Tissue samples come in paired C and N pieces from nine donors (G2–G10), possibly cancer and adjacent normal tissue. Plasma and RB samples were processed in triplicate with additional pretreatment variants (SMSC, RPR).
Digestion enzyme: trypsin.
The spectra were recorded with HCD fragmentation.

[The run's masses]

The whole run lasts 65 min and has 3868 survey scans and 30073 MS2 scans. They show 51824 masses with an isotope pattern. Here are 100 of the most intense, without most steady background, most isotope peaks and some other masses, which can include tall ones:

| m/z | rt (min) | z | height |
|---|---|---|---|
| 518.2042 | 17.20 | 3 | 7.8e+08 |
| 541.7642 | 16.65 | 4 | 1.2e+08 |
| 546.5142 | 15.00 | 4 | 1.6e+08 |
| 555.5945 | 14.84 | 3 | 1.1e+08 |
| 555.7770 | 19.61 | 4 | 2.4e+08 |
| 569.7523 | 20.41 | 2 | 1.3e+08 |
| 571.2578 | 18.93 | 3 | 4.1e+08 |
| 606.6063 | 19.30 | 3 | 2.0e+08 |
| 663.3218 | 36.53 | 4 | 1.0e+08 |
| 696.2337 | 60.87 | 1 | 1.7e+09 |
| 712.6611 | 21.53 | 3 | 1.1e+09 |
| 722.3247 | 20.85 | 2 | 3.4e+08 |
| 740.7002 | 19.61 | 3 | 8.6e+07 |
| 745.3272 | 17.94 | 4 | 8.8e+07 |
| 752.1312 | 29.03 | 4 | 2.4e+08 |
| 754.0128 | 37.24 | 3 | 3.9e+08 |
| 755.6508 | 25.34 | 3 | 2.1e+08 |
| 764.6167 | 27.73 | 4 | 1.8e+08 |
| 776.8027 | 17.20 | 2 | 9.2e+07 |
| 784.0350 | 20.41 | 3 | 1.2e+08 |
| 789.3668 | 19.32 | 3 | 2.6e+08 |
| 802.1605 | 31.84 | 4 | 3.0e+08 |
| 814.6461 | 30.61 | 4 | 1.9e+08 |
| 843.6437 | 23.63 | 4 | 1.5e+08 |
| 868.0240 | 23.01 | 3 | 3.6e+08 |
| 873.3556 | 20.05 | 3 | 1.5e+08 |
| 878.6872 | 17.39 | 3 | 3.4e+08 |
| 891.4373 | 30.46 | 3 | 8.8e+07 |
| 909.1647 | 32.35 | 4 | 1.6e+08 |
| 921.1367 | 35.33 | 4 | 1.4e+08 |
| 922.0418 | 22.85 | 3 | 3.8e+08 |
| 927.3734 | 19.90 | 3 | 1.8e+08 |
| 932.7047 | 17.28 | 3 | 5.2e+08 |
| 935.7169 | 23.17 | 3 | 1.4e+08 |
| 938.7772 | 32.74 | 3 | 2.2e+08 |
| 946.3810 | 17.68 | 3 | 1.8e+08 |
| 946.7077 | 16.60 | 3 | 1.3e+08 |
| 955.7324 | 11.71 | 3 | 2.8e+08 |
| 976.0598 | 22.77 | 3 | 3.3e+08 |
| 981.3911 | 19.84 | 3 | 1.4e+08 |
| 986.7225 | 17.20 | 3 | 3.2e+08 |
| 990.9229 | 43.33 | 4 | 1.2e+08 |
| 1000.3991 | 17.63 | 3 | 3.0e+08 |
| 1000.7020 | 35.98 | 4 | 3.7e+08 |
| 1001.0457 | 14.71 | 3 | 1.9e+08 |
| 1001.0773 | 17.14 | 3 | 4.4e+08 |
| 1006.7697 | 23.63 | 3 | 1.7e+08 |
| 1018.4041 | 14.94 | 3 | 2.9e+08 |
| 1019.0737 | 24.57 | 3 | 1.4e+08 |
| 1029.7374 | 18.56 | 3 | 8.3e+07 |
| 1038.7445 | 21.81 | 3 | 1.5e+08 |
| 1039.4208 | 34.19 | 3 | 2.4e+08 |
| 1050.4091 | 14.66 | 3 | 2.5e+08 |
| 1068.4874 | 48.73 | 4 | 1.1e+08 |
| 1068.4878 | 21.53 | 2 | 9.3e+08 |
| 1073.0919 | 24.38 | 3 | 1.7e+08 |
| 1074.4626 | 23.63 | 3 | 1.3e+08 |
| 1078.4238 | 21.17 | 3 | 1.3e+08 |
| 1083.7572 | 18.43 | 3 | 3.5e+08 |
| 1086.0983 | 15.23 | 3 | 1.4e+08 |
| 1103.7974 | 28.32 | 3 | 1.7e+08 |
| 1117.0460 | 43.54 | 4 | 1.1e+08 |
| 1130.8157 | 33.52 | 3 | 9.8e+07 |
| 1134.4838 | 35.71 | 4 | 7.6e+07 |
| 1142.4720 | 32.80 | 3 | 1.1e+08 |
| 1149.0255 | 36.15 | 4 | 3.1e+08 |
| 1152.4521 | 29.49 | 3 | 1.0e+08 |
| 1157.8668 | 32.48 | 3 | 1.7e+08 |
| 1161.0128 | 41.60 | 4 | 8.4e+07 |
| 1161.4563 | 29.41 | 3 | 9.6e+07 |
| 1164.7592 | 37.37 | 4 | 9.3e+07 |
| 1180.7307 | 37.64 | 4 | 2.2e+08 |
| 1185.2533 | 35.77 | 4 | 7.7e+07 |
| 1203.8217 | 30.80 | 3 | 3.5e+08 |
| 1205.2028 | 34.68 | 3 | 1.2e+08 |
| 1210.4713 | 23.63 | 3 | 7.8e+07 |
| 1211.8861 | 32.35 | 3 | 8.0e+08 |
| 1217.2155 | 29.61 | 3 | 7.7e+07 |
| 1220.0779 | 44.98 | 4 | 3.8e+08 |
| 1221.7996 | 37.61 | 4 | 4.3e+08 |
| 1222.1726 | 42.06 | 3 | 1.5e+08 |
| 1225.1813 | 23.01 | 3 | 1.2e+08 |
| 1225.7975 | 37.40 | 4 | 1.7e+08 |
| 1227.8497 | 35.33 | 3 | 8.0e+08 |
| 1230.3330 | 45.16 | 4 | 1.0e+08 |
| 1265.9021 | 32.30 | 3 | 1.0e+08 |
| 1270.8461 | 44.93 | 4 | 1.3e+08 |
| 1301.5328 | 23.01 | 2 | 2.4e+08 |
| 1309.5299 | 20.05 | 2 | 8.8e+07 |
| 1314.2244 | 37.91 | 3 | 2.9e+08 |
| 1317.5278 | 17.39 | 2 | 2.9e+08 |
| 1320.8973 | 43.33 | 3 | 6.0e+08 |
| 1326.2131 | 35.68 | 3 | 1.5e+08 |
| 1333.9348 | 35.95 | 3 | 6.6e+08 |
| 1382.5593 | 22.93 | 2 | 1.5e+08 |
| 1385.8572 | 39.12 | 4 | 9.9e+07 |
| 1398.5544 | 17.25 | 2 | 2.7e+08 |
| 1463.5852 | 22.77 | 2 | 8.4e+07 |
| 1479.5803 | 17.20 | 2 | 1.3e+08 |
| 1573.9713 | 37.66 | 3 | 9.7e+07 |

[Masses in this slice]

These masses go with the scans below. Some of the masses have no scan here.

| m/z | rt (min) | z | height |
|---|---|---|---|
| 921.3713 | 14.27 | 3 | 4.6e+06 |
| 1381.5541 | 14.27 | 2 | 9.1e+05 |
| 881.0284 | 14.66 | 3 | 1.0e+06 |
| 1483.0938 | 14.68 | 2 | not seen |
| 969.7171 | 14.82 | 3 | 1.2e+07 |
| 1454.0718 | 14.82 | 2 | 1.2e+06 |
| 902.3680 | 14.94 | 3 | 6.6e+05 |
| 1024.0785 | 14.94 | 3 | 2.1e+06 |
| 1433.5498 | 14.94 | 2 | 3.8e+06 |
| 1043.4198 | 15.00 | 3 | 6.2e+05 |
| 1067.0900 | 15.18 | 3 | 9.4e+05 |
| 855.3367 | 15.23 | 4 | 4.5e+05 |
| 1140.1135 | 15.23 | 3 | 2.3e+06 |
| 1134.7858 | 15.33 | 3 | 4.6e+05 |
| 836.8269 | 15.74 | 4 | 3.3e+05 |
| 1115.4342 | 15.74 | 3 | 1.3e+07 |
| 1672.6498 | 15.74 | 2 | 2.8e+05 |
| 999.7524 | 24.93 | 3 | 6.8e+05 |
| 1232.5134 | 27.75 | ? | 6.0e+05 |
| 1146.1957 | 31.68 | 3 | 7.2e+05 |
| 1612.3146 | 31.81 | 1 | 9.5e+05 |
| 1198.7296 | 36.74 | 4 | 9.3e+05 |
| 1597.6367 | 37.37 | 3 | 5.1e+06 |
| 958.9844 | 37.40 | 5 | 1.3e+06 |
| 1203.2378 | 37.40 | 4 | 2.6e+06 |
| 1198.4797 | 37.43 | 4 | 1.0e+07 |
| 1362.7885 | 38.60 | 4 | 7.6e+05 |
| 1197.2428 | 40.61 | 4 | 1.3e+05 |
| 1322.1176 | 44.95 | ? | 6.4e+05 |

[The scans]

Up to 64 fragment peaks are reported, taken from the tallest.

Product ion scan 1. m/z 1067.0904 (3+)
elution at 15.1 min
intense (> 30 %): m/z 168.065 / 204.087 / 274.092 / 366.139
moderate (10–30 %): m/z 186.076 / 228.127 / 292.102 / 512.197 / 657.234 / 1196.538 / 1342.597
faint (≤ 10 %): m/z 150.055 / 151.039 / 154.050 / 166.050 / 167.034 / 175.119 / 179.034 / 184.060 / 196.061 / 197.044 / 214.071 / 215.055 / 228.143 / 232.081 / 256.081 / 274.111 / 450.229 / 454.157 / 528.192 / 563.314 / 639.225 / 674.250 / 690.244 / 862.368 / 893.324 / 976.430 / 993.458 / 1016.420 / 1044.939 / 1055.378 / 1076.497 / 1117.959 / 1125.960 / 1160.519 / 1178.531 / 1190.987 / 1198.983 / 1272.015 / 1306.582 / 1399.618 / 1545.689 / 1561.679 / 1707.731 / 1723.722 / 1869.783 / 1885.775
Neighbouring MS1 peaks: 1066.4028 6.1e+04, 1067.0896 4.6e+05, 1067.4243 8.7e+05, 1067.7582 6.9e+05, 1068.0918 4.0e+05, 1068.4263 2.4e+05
Shortlist:
- NNSDISSTR plus an N-glycan near 2206 Da; its composition is open (prob. 90%)
Explained peaks:
y1	175.119
y4	450.229
y5	563.314
oxonium HexNAc-2H2O	168.065
oxonium HexNAc-H2O	186.076
oxonium HexNAc	204.087
oxonium NeuAc-H2O	274.092
oxonium NeuAc	292.102
oxonium HexHexNAc	366.139
oxonium HexHexNAcFuc	512.197
oxonium Hex2HexNAc	528.192
oxonium HexHexNAcNeuAc	657.234
Y4(2+)	862.368
Y0	993.458
Y1	1196.538
Y1+Fuc	1342.597
Y2	1399.618
Y2+Fuc	1545.689
Y3	1561.679
Y4	1723.722
Y5	1885.775

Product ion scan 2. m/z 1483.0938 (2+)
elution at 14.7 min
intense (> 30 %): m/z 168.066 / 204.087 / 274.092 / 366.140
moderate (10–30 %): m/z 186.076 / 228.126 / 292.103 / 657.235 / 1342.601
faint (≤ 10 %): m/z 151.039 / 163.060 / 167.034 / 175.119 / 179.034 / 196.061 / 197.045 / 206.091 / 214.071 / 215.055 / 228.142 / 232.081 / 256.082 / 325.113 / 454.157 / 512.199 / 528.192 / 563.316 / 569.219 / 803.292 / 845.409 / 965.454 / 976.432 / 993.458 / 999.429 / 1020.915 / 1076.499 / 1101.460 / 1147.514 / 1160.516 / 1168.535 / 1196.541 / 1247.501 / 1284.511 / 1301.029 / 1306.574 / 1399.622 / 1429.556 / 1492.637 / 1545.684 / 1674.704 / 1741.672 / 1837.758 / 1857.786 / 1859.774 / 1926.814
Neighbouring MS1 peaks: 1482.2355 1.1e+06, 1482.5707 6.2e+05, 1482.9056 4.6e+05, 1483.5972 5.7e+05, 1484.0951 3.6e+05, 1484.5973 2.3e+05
Shortlist:
- NNSDISSTR, glycosylated (about 1972 Da of glycan, composition uncertain) (prob. 90%)
Explained peaks:
y1	175.119
y5	563.316
oxonium HexNAc-2H2O	168.066
oxonium HexNAc-H2O	186.076
oxonium HexNAc	204.087
oxonium HexHexNAc	366.140
oxonium HexHexNAcFuc	512.199
oxonium Hex2HexNAc	528.192
Y0	993.458
Y1	1196.541
Y1+Fuc	1342.601
Y2	1399.622
Y2+Fuc	1545.684

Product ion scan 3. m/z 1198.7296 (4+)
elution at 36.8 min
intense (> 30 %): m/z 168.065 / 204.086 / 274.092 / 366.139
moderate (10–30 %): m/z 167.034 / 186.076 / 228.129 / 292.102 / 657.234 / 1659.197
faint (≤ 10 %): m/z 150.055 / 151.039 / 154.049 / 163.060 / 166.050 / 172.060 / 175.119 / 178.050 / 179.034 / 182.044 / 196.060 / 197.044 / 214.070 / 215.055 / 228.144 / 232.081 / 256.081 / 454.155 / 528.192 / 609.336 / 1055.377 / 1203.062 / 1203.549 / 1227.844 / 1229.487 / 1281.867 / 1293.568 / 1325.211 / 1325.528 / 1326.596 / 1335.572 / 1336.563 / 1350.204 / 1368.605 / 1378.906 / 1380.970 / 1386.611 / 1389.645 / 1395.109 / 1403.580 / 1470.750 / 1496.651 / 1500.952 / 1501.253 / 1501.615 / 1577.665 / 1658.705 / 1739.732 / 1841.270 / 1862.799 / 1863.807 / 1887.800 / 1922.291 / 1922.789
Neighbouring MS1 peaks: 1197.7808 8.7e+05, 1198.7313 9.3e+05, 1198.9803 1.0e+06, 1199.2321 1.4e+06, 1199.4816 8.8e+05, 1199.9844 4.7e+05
Shortlist: no reliable match

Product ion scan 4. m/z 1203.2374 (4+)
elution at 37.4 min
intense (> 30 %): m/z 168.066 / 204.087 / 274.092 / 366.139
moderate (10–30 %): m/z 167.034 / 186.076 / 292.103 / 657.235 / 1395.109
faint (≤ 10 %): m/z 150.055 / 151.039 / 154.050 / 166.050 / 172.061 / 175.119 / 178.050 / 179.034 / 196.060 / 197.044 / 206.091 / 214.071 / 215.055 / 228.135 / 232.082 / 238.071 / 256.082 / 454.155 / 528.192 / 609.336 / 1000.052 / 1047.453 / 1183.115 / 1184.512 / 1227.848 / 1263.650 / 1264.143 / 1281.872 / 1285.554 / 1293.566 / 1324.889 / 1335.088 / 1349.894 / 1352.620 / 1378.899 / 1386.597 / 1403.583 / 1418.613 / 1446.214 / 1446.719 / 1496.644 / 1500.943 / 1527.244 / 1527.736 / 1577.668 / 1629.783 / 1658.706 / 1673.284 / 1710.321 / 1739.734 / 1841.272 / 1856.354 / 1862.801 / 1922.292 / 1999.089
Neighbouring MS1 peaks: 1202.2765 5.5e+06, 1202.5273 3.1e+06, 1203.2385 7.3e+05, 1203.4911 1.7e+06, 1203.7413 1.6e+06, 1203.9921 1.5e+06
Shortlist:
- SPYYNVSDEISFHC(+57.02)YDGYTLR carrying about 2223 Da of N-glycan of unsettled composition, taking the precursor as the M+1 isotope peak (prob. 90%)
Explained peaks:
y1	175.119
y5	609.336
y8	1047.453
y9	1184.512
y11	1418.613
oxonium HexNAc-2H2O	168.066
oxonium HexNAc-H2O	186.076
oxonium HexNAc	204.087
oxonium HexHexNAc	366.139
oxonium Hex2HexNAc	528.192
Y0(2+)	1293.566
Y1(2+)	1395.109
Y2(2+)	1496.644
Y3(2+)	1577.668
Y4(2+)	1658.706
Y5(2+)	1739.734

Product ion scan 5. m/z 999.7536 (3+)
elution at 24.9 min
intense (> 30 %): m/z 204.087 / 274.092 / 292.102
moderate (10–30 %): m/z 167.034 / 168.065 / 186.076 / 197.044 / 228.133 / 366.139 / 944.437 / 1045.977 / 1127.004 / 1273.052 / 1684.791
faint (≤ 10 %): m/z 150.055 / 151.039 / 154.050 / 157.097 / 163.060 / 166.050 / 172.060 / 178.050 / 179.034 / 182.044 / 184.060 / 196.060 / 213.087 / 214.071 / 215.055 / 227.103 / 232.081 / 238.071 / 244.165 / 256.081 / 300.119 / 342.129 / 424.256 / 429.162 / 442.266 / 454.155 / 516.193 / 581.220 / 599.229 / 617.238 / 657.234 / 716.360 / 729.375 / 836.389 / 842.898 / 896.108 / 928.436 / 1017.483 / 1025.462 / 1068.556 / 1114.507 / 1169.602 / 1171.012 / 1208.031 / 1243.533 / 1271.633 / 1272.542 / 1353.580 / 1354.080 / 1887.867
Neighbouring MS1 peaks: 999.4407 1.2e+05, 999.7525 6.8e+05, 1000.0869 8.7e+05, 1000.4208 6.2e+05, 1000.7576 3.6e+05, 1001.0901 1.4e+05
Shortlist:
- SPDESTPELSAEPTPK + O-linked sugar of composition HexNAc2Hex2NeuAc2 (+1312.455 Da) (site open) (prob. 90%)
Explained peaks:
y2	244.165
y4	442.266
y7	729.375
y10	1068.556
y11	1169.602
b3	300.119
b4	429.162
b5	516.193
b6	617.238
b12	1243.533
y4-H2O	424.256
b6-H2O	599.229
a2	157.097
oxonium HexNAc-2H2O	168.065
oxonium HexNAc-H2O	186.076
oxonium HexNAc	204.087
oxonium NeuAc-H2O	274.092
oxonium NeuAc	292.102
oxonium HexHexNAc	366.139
oxonium HexHexNAcNeuAc	657.234
Y0(2+)	842.898
Y1(2+)	944.437
Y0	1684.791
Y1	1887.867
internal PD	213.087
internal PE	227.103
internal PDE	342.129

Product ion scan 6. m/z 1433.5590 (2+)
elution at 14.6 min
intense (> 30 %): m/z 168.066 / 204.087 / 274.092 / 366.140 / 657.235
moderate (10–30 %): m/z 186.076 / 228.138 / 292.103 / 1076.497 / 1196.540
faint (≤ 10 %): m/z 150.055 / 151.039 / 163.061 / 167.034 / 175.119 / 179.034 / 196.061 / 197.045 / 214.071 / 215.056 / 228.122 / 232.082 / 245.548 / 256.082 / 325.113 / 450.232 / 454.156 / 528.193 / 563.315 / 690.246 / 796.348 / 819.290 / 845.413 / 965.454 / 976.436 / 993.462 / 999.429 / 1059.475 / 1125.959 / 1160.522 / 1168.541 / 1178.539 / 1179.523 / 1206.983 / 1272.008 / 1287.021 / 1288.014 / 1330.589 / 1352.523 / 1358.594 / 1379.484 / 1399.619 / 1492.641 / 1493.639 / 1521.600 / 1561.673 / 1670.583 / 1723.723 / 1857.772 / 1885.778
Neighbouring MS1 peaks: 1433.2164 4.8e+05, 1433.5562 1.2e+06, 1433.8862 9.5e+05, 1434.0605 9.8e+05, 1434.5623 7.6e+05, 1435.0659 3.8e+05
Shortlist:
- N(+1872.65)NSDISSTR (prob. 90%)
Explained peaks:
y1	175.119
y4	450.232
y5	563.315
oxonium HexNAc-2H2O	168.066
oxonium HexNAc-H2O	186.076
oxonium HexNAc	204.087
oxonium NeuAc-H2O	274.092
oxonium NeuAc	292.103
oxonium HexHexNAc	366.140
oxonium Hex2HexNAc	528.193
oxonium HexHexNAcNeuAc	657.235
Y0	993.462
Y1	1196.540
Y2	1399.619
Y3	1561.673
Y4	1723.723
Y5	1885.778

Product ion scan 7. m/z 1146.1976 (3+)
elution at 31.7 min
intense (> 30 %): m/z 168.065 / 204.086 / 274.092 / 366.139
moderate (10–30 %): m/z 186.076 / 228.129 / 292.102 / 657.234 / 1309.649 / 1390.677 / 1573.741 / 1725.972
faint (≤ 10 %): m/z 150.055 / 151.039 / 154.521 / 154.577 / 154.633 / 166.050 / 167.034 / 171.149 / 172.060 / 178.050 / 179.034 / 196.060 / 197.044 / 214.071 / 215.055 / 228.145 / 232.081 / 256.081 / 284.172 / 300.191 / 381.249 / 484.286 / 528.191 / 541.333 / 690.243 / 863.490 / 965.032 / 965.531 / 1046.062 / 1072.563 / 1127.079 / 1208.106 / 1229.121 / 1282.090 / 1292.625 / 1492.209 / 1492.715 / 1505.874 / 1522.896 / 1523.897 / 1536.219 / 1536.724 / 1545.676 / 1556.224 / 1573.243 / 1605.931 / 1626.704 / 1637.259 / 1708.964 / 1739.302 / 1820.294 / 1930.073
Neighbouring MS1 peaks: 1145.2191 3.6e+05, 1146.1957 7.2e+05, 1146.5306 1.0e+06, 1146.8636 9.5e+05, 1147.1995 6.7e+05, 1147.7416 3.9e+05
Shortlist:
- VVTVAALGTN(+1913.68)ISIHK (prob. 90%)
Explained peaks:
y2	284.172
y4	484.286
b3	300.191
b6	541.333
y9-NH3	965.531
b4-H2O	381.249
a2	171.149
oxonium HexNAc-2H2O	168.065
oxonium HexNAc-H2O	186.076
oxonium HexNAc	204.086
oxonium NeuAc-H2O	274.092
oxonium NeuAc	292.102
oxonium HexHexNAc	366.139
oxonium Hex2HexNAc	528.191
oxonium HexHexNAcNeuAc	657.234
Y1(2+)	863.490
Y2(2+)	965.032
Y3(2+)	1046.062
Y4(2+)	1127.079
Y5(2+)	1208.106
Y0	1522.896
Y1	1725.972
Y0 M+1	1523.897

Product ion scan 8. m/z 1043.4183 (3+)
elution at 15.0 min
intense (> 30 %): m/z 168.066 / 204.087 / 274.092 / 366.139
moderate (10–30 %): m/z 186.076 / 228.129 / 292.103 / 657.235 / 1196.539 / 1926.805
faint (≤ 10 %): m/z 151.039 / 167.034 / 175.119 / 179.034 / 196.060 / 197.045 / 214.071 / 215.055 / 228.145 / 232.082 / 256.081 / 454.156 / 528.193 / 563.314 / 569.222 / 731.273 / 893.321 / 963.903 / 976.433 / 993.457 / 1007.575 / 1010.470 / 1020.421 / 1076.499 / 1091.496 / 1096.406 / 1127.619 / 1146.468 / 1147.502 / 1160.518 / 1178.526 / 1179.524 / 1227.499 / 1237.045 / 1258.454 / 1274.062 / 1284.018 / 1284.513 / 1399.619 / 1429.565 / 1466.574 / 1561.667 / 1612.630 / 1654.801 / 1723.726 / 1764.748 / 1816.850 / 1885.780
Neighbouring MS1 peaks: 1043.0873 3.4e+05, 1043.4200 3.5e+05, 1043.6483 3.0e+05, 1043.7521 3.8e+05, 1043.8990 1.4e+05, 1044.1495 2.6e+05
Shortlist:
- NNSDISSTR carrying about 2134 Da of N-glycan of unsettled composition, taking the precursor as the M+1 isotope peak (prob. 90%)
Explained peaks:
y1	175.119
y5	563.314
oxonium HexNAc-2H2O	168.066
oxonium HexNAc-H2O	186.076
oxonium HexNAc	204.087
oxonium HexHexNAc	366.139
oxonium Hex2HexNAc	528.193
Y0	993.457
Y1	1196.539
Y2	1399.619
Y3	1561.667
Y4	1723.726
Y5	1885.780

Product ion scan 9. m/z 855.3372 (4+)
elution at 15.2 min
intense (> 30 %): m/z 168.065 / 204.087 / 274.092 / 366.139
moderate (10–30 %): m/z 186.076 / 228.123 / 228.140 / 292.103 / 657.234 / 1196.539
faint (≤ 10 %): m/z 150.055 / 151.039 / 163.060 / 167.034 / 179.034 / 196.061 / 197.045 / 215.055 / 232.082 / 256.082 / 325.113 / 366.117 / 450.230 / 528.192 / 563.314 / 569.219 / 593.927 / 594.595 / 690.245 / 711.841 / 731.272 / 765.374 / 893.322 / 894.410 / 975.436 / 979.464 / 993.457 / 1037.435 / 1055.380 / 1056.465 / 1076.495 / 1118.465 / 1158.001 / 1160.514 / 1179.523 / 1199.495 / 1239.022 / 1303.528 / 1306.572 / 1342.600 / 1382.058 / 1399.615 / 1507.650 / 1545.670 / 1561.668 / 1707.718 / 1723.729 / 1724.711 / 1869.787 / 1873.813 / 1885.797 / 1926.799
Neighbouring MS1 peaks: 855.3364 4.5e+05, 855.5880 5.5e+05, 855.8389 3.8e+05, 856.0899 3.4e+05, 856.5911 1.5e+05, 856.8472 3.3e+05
Shortlist:
- N(+2424.87)NSDISSTR (prob. 90%)
Explained peaks:
y4	450.230
y5	563.314
y7	765.374
oxonium HexNAc-2H2O	168.065
oxonium HexNAc-H2O	186.076
oxonium HexNAc	204.087
oxonium NeuAc-H2O	274.092
oxonium NeuAc	292.103
oxonium HexHexNAc	366.139
oxonium Hex2HexNAc	528.192
oxonium HexHexNAcNeuAc	657.234
Y0	993.457
Y1	1196.539
Y1+Fuc	1342.600
Y2	1399.615
Y2+Fuc	1545.670
Y3	1561.668
Y4	1723.729
Y5	1885.797

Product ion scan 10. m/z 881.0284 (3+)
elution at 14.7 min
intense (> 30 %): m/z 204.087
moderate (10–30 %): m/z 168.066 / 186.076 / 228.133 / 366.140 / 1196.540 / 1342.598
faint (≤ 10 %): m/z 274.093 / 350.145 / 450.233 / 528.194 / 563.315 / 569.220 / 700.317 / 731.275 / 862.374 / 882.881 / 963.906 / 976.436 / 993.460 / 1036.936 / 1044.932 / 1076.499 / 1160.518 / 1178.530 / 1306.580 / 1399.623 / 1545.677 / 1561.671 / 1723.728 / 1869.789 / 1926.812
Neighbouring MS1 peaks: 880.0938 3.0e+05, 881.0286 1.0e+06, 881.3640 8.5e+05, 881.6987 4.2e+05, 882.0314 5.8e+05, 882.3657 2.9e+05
Shortlist:
- N(+1647.61)NSDISSTR (prob. 90%)
Explained peaks:
y4	450.233
y5	563.315
y8-NH3	862.374
oxonium HexNAc-2H2O	168.066
oxonium HexNAc-H2O	186.076
oxonium HexNAc	204.087
oxonium HexHexNAc	366.140
oxonium Hex2HexNAc	528.194
Y2(2+)	700.317
Y0	993.460
Y1	1196.540
Y1+Fuc	1342.598
Y2	1399.623
Y2+Fuc	1545.677
Y3	1561.671
Y4	1723.728

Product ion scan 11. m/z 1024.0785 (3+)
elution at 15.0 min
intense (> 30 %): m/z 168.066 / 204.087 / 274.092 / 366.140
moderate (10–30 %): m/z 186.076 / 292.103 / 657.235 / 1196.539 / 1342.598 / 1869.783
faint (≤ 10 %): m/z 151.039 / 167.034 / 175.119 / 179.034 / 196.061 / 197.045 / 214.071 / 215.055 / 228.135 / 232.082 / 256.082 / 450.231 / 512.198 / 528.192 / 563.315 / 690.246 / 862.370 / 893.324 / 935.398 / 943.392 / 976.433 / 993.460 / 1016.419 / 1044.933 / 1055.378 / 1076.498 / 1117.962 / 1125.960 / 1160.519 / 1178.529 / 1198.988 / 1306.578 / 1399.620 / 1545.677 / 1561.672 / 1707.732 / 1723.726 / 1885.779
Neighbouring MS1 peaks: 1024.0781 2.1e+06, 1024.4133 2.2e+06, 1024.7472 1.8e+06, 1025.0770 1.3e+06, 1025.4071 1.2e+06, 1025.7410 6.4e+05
Shortlist:
- NNSDISSTR, glycosylated (about 2077 Da of glycan, composition uncertain) (prob. 90%)
Explained peaks:
y1	175.119
y4	450.231
y5	563.315
oxonium HexNAc-2H2O	168.066
oxonium HexNAc-H2O	186.076
oxonium HexNAc	204.087
oxonium HexHexNAc	366.140
oxonium HexHexNAcFuc	512.198
oxonium Hex2HexNAc	528.192
Y4(2+)	862.370
Y5(2+)	943.392
Y0	993.460
Y1	1196.539
Y1+Fuc	1342.598
Y2	1399.620
Y2+Fuc	1545.677
Y3	1561.672
Y4	1723.726
Y5	1885.779

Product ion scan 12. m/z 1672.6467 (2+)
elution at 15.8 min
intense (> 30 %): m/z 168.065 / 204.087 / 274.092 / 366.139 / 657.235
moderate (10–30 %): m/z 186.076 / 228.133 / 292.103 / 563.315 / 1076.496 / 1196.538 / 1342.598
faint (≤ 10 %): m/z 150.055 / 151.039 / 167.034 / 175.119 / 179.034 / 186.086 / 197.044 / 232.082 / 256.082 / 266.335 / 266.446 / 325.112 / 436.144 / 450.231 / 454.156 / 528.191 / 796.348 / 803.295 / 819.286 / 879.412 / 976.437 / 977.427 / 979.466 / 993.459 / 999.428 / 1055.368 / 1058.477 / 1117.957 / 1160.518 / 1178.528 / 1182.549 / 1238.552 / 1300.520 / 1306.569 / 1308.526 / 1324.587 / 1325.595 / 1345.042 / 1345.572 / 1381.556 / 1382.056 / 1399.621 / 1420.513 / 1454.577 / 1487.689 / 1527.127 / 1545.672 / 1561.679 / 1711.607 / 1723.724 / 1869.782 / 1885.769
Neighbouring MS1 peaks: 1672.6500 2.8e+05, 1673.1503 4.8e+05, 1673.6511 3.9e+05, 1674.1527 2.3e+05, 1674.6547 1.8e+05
Shortlist:
- N(+2350.83)NSDISSTR (prob. 90%)
Explained peaks:
y1	175.119
y4	450.231
y5	563.315
y8	879.412
oxonium HexNAc-2H2O	168.065
oxonium HexNAc-H2O	186.076
oxonium HexNAc	204.087
oxonium NeuAc-H2O	274.092
oxonium NeuAc	292.103
oxonium HexHexNAc	366.139
oxonium Hex2HexNAc	528.191
oxonium HexHexNAcNeuAc	657.235
Y0	993.459
Y1	1196.538
Y1+Fuc	1342.598
Y2	1399.621
Y2+Fuc	1545.672
Y3	1561.679
Y4	1723.724
Y5	1885.769

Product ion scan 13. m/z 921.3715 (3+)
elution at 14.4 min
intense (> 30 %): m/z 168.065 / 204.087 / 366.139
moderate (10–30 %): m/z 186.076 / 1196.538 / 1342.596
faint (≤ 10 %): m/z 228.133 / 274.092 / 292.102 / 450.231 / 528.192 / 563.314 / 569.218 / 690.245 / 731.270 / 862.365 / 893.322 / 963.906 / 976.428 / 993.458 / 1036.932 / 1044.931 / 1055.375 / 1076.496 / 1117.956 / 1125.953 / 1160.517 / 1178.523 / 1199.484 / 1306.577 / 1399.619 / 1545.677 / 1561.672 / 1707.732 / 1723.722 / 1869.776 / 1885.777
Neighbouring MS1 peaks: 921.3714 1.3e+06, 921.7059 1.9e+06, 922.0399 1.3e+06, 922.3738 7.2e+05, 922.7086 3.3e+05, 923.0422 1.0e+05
Shortlist:
- NNSDISSTR carrying about 1769 Da of N-glycan of unsettled composition (prob. 90%)
Explained peaks:
y4	450.231
y5	563.314
oxonium HexNAc-2H2O	168.065
oxonium HexNAc-H2O	186.076
oxonium HexNAc	204.087
oxonium HexHexNAc	366.139
oxonium Hex2HexNAc	528.192
Y4(2+)	862.365
Y0	993.458
Y1	1196.538
Y1+Fuc	1342.596
Y2	1399.619
Y2+Fuc	1545.677
Y3	1561.672
Y4	1723.722
Y5	1885.777

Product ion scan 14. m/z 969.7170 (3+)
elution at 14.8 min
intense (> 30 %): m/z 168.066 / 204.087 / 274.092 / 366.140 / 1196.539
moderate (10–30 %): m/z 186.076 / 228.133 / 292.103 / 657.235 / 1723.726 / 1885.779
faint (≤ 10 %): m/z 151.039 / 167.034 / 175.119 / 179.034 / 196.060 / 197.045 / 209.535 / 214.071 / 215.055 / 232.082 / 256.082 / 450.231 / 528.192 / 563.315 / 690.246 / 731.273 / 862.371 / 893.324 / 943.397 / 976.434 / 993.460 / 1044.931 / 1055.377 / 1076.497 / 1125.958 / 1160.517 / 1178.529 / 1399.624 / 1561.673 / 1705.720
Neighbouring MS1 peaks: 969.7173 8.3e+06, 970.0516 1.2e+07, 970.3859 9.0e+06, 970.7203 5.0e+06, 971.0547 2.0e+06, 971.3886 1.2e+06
Shortlist:
- N(+1913.68)NSDISSTR (prob. 90%)
Explained peaks:
y1	175.119
y4	450.231
y5	563.315
oxonium HexNAc-2H2O	168.066
oxonium HexNAc-H2O	186.076
oxonium HexNAc	204.087
oxonium NeuAc-H2O	274.092
oxonium NeuAc	292.103
oxonium HexHexNAc	366.140
oxonium Hex2HexNAc	528.192
oxonium HexHexNAcNeuAc	657.235
Y4(2+)	862.371
Y5(2+)	943.397
Y0	993.460
Y1	1196.539
Y2	1399.624
Y3	1561.673
Y4	1723.726
Y5	1885.779

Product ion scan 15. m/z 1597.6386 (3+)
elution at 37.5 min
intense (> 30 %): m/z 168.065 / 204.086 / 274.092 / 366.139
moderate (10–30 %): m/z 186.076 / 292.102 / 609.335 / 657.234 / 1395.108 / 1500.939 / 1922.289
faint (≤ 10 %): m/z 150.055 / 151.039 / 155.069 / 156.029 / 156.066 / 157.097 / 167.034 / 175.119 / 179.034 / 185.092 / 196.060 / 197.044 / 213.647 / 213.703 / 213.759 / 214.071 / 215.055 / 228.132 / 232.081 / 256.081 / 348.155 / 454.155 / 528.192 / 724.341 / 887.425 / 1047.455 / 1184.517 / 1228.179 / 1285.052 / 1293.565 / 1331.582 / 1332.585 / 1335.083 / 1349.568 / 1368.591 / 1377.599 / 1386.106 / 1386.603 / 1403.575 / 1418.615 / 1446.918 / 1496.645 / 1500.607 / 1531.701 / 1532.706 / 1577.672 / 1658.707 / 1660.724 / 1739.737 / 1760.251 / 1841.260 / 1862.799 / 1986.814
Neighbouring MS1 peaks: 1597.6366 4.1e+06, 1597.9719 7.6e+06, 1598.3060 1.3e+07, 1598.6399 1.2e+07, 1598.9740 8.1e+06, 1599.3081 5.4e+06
Shortlist:
- SPYYN(+2204.77)VSDEISFHC(+57.02)YDGYTLR (prob. 90%)
Explained peaks:
y1	175.119
y5	609.335
y7	887.425
y8	1047.455
y9	1184.517
y10	1331.582
y11	1418.615
y12	1531.701
b2	185.092
b3	348.155
a2	157.097
oxonium HexNAc-2H2O	168.065
oxonium HexNAc-H2O	186.076
oxonium HexNAc	204.086
oxonium NeuAc-H2O	274.092
oxonium NeuAc	292.102
oxonium HexHexNAc	366.139
oxonium Hex2HexNAc	528.192
oxonium HexHexNAcNeuAc	657.234
Y0(2+)	1293.565
Y1(2+)	1395.108
Y2(2+)	1496.645
Y3(2+)	1577.672
Y4(2+)	1658.707
Y5(2+)	1739.737
y10 M+1	1332.585
y12 M+1	1532.706

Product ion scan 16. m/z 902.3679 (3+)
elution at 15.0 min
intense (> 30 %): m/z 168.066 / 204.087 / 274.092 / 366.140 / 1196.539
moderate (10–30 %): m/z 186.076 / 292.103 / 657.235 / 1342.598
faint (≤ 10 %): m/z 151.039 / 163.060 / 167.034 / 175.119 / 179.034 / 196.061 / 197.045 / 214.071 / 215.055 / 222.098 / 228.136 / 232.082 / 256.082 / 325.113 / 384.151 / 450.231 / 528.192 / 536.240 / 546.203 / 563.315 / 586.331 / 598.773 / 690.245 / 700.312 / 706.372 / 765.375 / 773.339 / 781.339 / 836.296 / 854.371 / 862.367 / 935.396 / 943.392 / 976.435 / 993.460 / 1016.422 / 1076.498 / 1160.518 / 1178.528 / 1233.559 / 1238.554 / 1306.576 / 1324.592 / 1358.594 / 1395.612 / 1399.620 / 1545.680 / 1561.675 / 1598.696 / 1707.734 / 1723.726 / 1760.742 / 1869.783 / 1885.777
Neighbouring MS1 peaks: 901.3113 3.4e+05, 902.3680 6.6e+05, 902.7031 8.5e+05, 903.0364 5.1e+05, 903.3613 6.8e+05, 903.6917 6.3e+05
Shortlist:
- NNSDISSTR, glycosylated (about 1712 Da of glycan, composition uncertain) (prob. 90%)
Explained peaks:
y1	175.119
y4	450.231
y5	563.315
y7	765.375
oxonium HexNAc-2H2O	168.066
oxonium HexNAc-H2O	186.076
oxonium HexNAc	204.087
oxonium HexHexNAc	366.140
oxonium Hex2HexNAc	528.192
Y1(2+)	598.773
Y2(2+)	700.312
Y2+Fuc(2+)	773.339
Y3(2+)	781.339
Y4(2+)	862.367
Y5(2+)	943.392
Y0	993.460
Y1	1196.539
Y1+Fuc	1342.598
Y2	1399.620
Y2+Fuc	1545.680
Y3	1561.675
Y4	1723.726
Y5	1885.777

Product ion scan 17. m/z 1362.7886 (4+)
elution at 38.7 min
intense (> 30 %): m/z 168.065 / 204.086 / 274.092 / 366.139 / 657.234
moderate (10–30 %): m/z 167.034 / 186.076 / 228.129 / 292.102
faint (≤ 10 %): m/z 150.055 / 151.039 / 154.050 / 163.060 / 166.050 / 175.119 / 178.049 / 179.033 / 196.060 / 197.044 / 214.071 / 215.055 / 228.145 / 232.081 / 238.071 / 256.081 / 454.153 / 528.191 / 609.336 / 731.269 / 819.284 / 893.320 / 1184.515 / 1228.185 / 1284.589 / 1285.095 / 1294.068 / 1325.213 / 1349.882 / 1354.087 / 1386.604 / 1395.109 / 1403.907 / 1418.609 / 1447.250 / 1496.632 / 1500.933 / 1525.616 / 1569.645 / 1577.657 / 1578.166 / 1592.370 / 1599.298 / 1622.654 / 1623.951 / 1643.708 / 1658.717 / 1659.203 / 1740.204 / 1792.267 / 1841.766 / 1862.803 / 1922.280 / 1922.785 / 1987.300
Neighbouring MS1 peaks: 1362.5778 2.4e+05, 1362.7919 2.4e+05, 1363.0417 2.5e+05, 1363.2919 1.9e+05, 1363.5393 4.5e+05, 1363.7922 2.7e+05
Shortlist:
- SPYYN(+2861.00)VSDEISFHC(+57.02)YDGYTLR via the M+1 peak (prob. 90%)
Explained peaks:
y1	175.119
y5	609.336
y9	1184.515
y11	1418.609
y13-NH3	1643.708
oxonium HexNAc-2H2O	168.065
oxonium HexNAc-H2O	186.076
oxonium HexNAc	204.086
oxonium NeuAc-H2O	274.092
oxonium NeuAc	292.102
oxonium HexHexNAc	366.139
oxonium Hex2HexNAc	528.191
oxonium HexHexNAcNeuAc	657.234
Y1(2+)	1395.109
Y2(2+)	1496.632
Y3(2+)	1577.657
Y3(2+) M+1	1578.166

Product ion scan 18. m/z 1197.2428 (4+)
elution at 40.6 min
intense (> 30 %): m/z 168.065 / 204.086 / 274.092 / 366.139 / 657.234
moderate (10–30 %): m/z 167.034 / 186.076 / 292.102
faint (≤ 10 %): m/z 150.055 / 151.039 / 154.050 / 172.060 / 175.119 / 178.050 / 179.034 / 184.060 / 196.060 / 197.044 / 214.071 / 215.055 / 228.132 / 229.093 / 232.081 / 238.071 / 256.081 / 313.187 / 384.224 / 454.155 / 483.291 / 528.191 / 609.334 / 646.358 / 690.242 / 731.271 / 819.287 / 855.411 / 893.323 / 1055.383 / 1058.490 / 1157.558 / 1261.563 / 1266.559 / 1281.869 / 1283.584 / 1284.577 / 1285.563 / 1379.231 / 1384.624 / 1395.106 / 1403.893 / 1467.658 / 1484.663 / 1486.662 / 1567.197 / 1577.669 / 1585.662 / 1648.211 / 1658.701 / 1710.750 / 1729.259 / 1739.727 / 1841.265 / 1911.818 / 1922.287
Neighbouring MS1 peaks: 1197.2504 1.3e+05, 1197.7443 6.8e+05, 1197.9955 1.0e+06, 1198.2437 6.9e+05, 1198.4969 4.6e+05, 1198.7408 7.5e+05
Shortlist: not identified

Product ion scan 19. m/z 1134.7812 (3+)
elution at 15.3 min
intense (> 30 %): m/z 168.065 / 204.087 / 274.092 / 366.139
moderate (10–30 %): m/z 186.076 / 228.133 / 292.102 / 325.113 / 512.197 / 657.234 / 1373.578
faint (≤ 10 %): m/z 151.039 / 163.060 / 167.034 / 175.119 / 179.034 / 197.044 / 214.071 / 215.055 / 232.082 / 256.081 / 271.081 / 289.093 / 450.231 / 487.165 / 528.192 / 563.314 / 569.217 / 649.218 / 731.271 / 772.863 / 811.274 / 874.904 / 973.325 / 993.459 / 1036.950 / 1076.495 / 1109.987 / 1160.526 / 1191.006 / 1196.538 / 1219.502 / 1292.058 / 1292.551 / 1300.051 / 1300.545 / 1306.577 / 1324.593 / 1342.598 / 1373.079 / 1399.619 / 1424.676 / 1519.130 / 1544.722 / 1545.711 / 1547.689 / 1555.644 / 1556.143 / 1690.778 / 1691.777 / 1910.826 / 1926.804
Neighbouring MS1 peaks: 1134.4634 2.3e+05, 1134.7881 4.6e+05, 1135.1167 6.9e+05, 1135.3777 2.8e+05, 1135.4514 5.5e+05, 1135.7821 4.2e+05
Shortlist:
- NNSDISSTR plus an N-glycan near 2409 Da; its composition is open (prob. 90%)
Explained peaks:
y1	175.119
y4	450.231
y5	563.314
oxonium HexNAc-2H2O	168.065
oxonium HexNAc-H2O	186.076
oxonium HexNAc	204.087
oxonium NeuAc-H2O	274.092
oxonium NeuAc	292.102
oxonium HexHexNAc	366.139
oxonium HexHexNAcFuc	512.197
oxonium Hex2HexNAc	528.192
oxonium HexHexNAcNeuAc	657.234
Y0	993.459
Y1	1196.538
Y1+Fuc	1342.598
Y2	1399.619

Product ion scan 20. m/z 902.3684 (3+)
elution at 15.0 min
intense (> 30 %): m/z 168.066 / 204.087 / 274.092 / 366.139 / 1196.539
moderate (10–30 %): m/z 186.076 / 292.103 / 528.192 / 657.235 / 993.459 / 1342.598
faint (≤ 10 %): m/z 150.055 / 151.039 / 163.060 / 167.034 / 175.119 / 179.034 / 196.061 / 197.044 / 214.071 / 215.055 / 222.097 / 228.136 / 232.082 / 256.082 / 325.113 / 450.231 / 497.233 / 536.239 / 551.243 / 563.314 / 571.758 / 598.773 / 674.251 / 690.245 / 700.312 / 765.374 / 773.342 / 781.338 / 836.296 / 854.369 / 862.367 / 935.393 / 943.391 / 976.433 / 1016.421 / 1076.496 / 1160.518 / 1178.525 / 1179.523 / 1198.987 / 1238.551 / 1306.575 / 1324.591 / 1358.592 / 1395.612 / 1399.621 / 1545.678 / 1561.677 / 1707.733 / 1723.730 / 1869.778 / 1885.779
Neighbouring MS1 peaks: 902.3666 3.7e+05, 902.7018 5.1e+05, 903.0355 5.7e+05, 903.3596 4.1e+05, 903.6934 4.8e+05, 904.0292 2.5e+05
Shortlist:
- NNSDISSTR, glycosylated (about 1712 Da of glycan, composition uncertain) (prob. 90%)
Explained peaks:
y1	175.119
y4	450.231
y5	563.314
y7	765.374
oxonium HexNAc-2H2O	168.066
oxonium HexNAc-H2O	186.076
oxonium HexNAc	204.087
oxonium HexHexNAc	366.139
Y0(2+)	497.233
oxonium Hex2HexNAc	528.192
Y1(2+)	598.773
Y2(2+)	700.312
Y2+Fuc(2+)	773.342
Y3(2+)	781.338
Y4(2+)	862.367
Y5(2+)	943.391
Y0	993.459
Y1	1196.539
Y1+Fuc	1342.598
Y2	1399.621
Y2+Fuc	1545.678
Y3	1561.677
Y4	1723.730
Y5	1885.779

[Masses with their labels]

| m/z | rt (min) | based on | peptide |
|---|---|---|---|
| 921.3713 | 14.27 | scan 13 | NNSDISSTR plus an N-glycan near 1769 Da; its composition is open |
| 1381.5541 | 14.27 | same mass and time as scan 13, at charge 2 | NNSDISSTR carrying about 1769 Da of N-glycan of unsettled composition |
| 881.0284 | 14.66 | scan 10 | N(+1647.61)NSDISSTR |
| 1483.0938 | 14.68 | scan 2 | NNSDISSTR, glycosylated (about 1972 Da of glycan, composition uncertain) |
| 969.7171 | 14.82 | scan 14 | N(+1913.68)NSDISSTR |
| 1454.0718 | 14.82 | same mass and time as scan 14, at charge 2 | N(+1913.68)NSDISSTR |
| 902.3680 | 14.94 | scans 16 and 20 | NNSDISSTR, glycosylated (about 1712 Da of glycan, composition uncertain) |
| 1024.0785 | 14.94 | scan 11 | NNSDISSTR plus an N-glycan near 2077 Da; its composition is open |
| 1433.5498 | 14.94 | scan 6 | N(+1872.65)NSDISSTR |
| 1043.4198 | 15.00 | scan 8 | NNSDISSTR with an N-glycan of about 2134 Da, composition not settled, taking the precursor as the M+1 isotope peak |
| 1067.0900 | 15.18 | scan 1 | NNSDISSTR with an N-glycan of about 2206 Da, composition not settled |
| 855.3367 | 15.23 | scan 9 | N(+2424.87)NSDISSTR |
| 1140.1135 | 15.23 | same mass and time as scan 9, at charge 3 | N(+2424.87)NSDISSTR |
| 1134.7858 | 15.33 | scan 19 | NNSDISSTR plus an N-glycan near 2409 Da; its composition is open |
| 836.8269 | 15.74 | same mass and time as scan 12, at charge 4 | N(+2350.83)NSDISSTR |
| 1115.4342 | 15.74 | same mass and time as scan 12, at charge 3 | N(+2350.83)NSDISSTR |
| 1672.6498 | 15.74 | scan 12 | N(+2350.83)NSDISSTR |
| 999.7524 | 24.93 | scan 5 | SPDESTPELSAEPTPK + O-linked sugar of composition HexNAc2Hex2NeuAc2 (+1312.455 Da) (site open) |
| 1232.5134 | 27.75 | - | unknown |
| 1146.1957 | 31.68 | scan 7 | VVTVAALGTN(+1913.68)ISIHK |
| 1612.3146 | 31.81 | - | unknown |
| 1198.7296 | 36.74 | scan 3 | unknown |
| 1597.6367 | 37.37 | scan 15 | SPYYN(+2204.77)VSDEISFHC(+57.02)YDGYTLR |
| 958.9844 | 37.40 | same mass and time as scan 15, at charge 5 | SPYYN(+2204.77)VSDEISFHC(+57.02)YDGYTLR |
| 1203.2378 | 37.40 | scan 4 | SPYYNVSDEISFHC(+57.02)YDGYTLR, glycosylated (about 2223 Da of glycan, composition uncertain), taking the precursor as the M+1 isotope peak |
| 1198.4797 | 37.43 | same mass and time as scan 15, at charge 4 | SPYYN(+2204.77)VSDEISFHC(+57.02)YDGYTLR |
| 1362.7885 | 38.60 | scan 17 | SPYYN(+2861.00)VSDEISFHC(+57.02)YDGYTLR via the M+1 peak |
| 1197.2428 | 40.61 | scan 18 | unknown |
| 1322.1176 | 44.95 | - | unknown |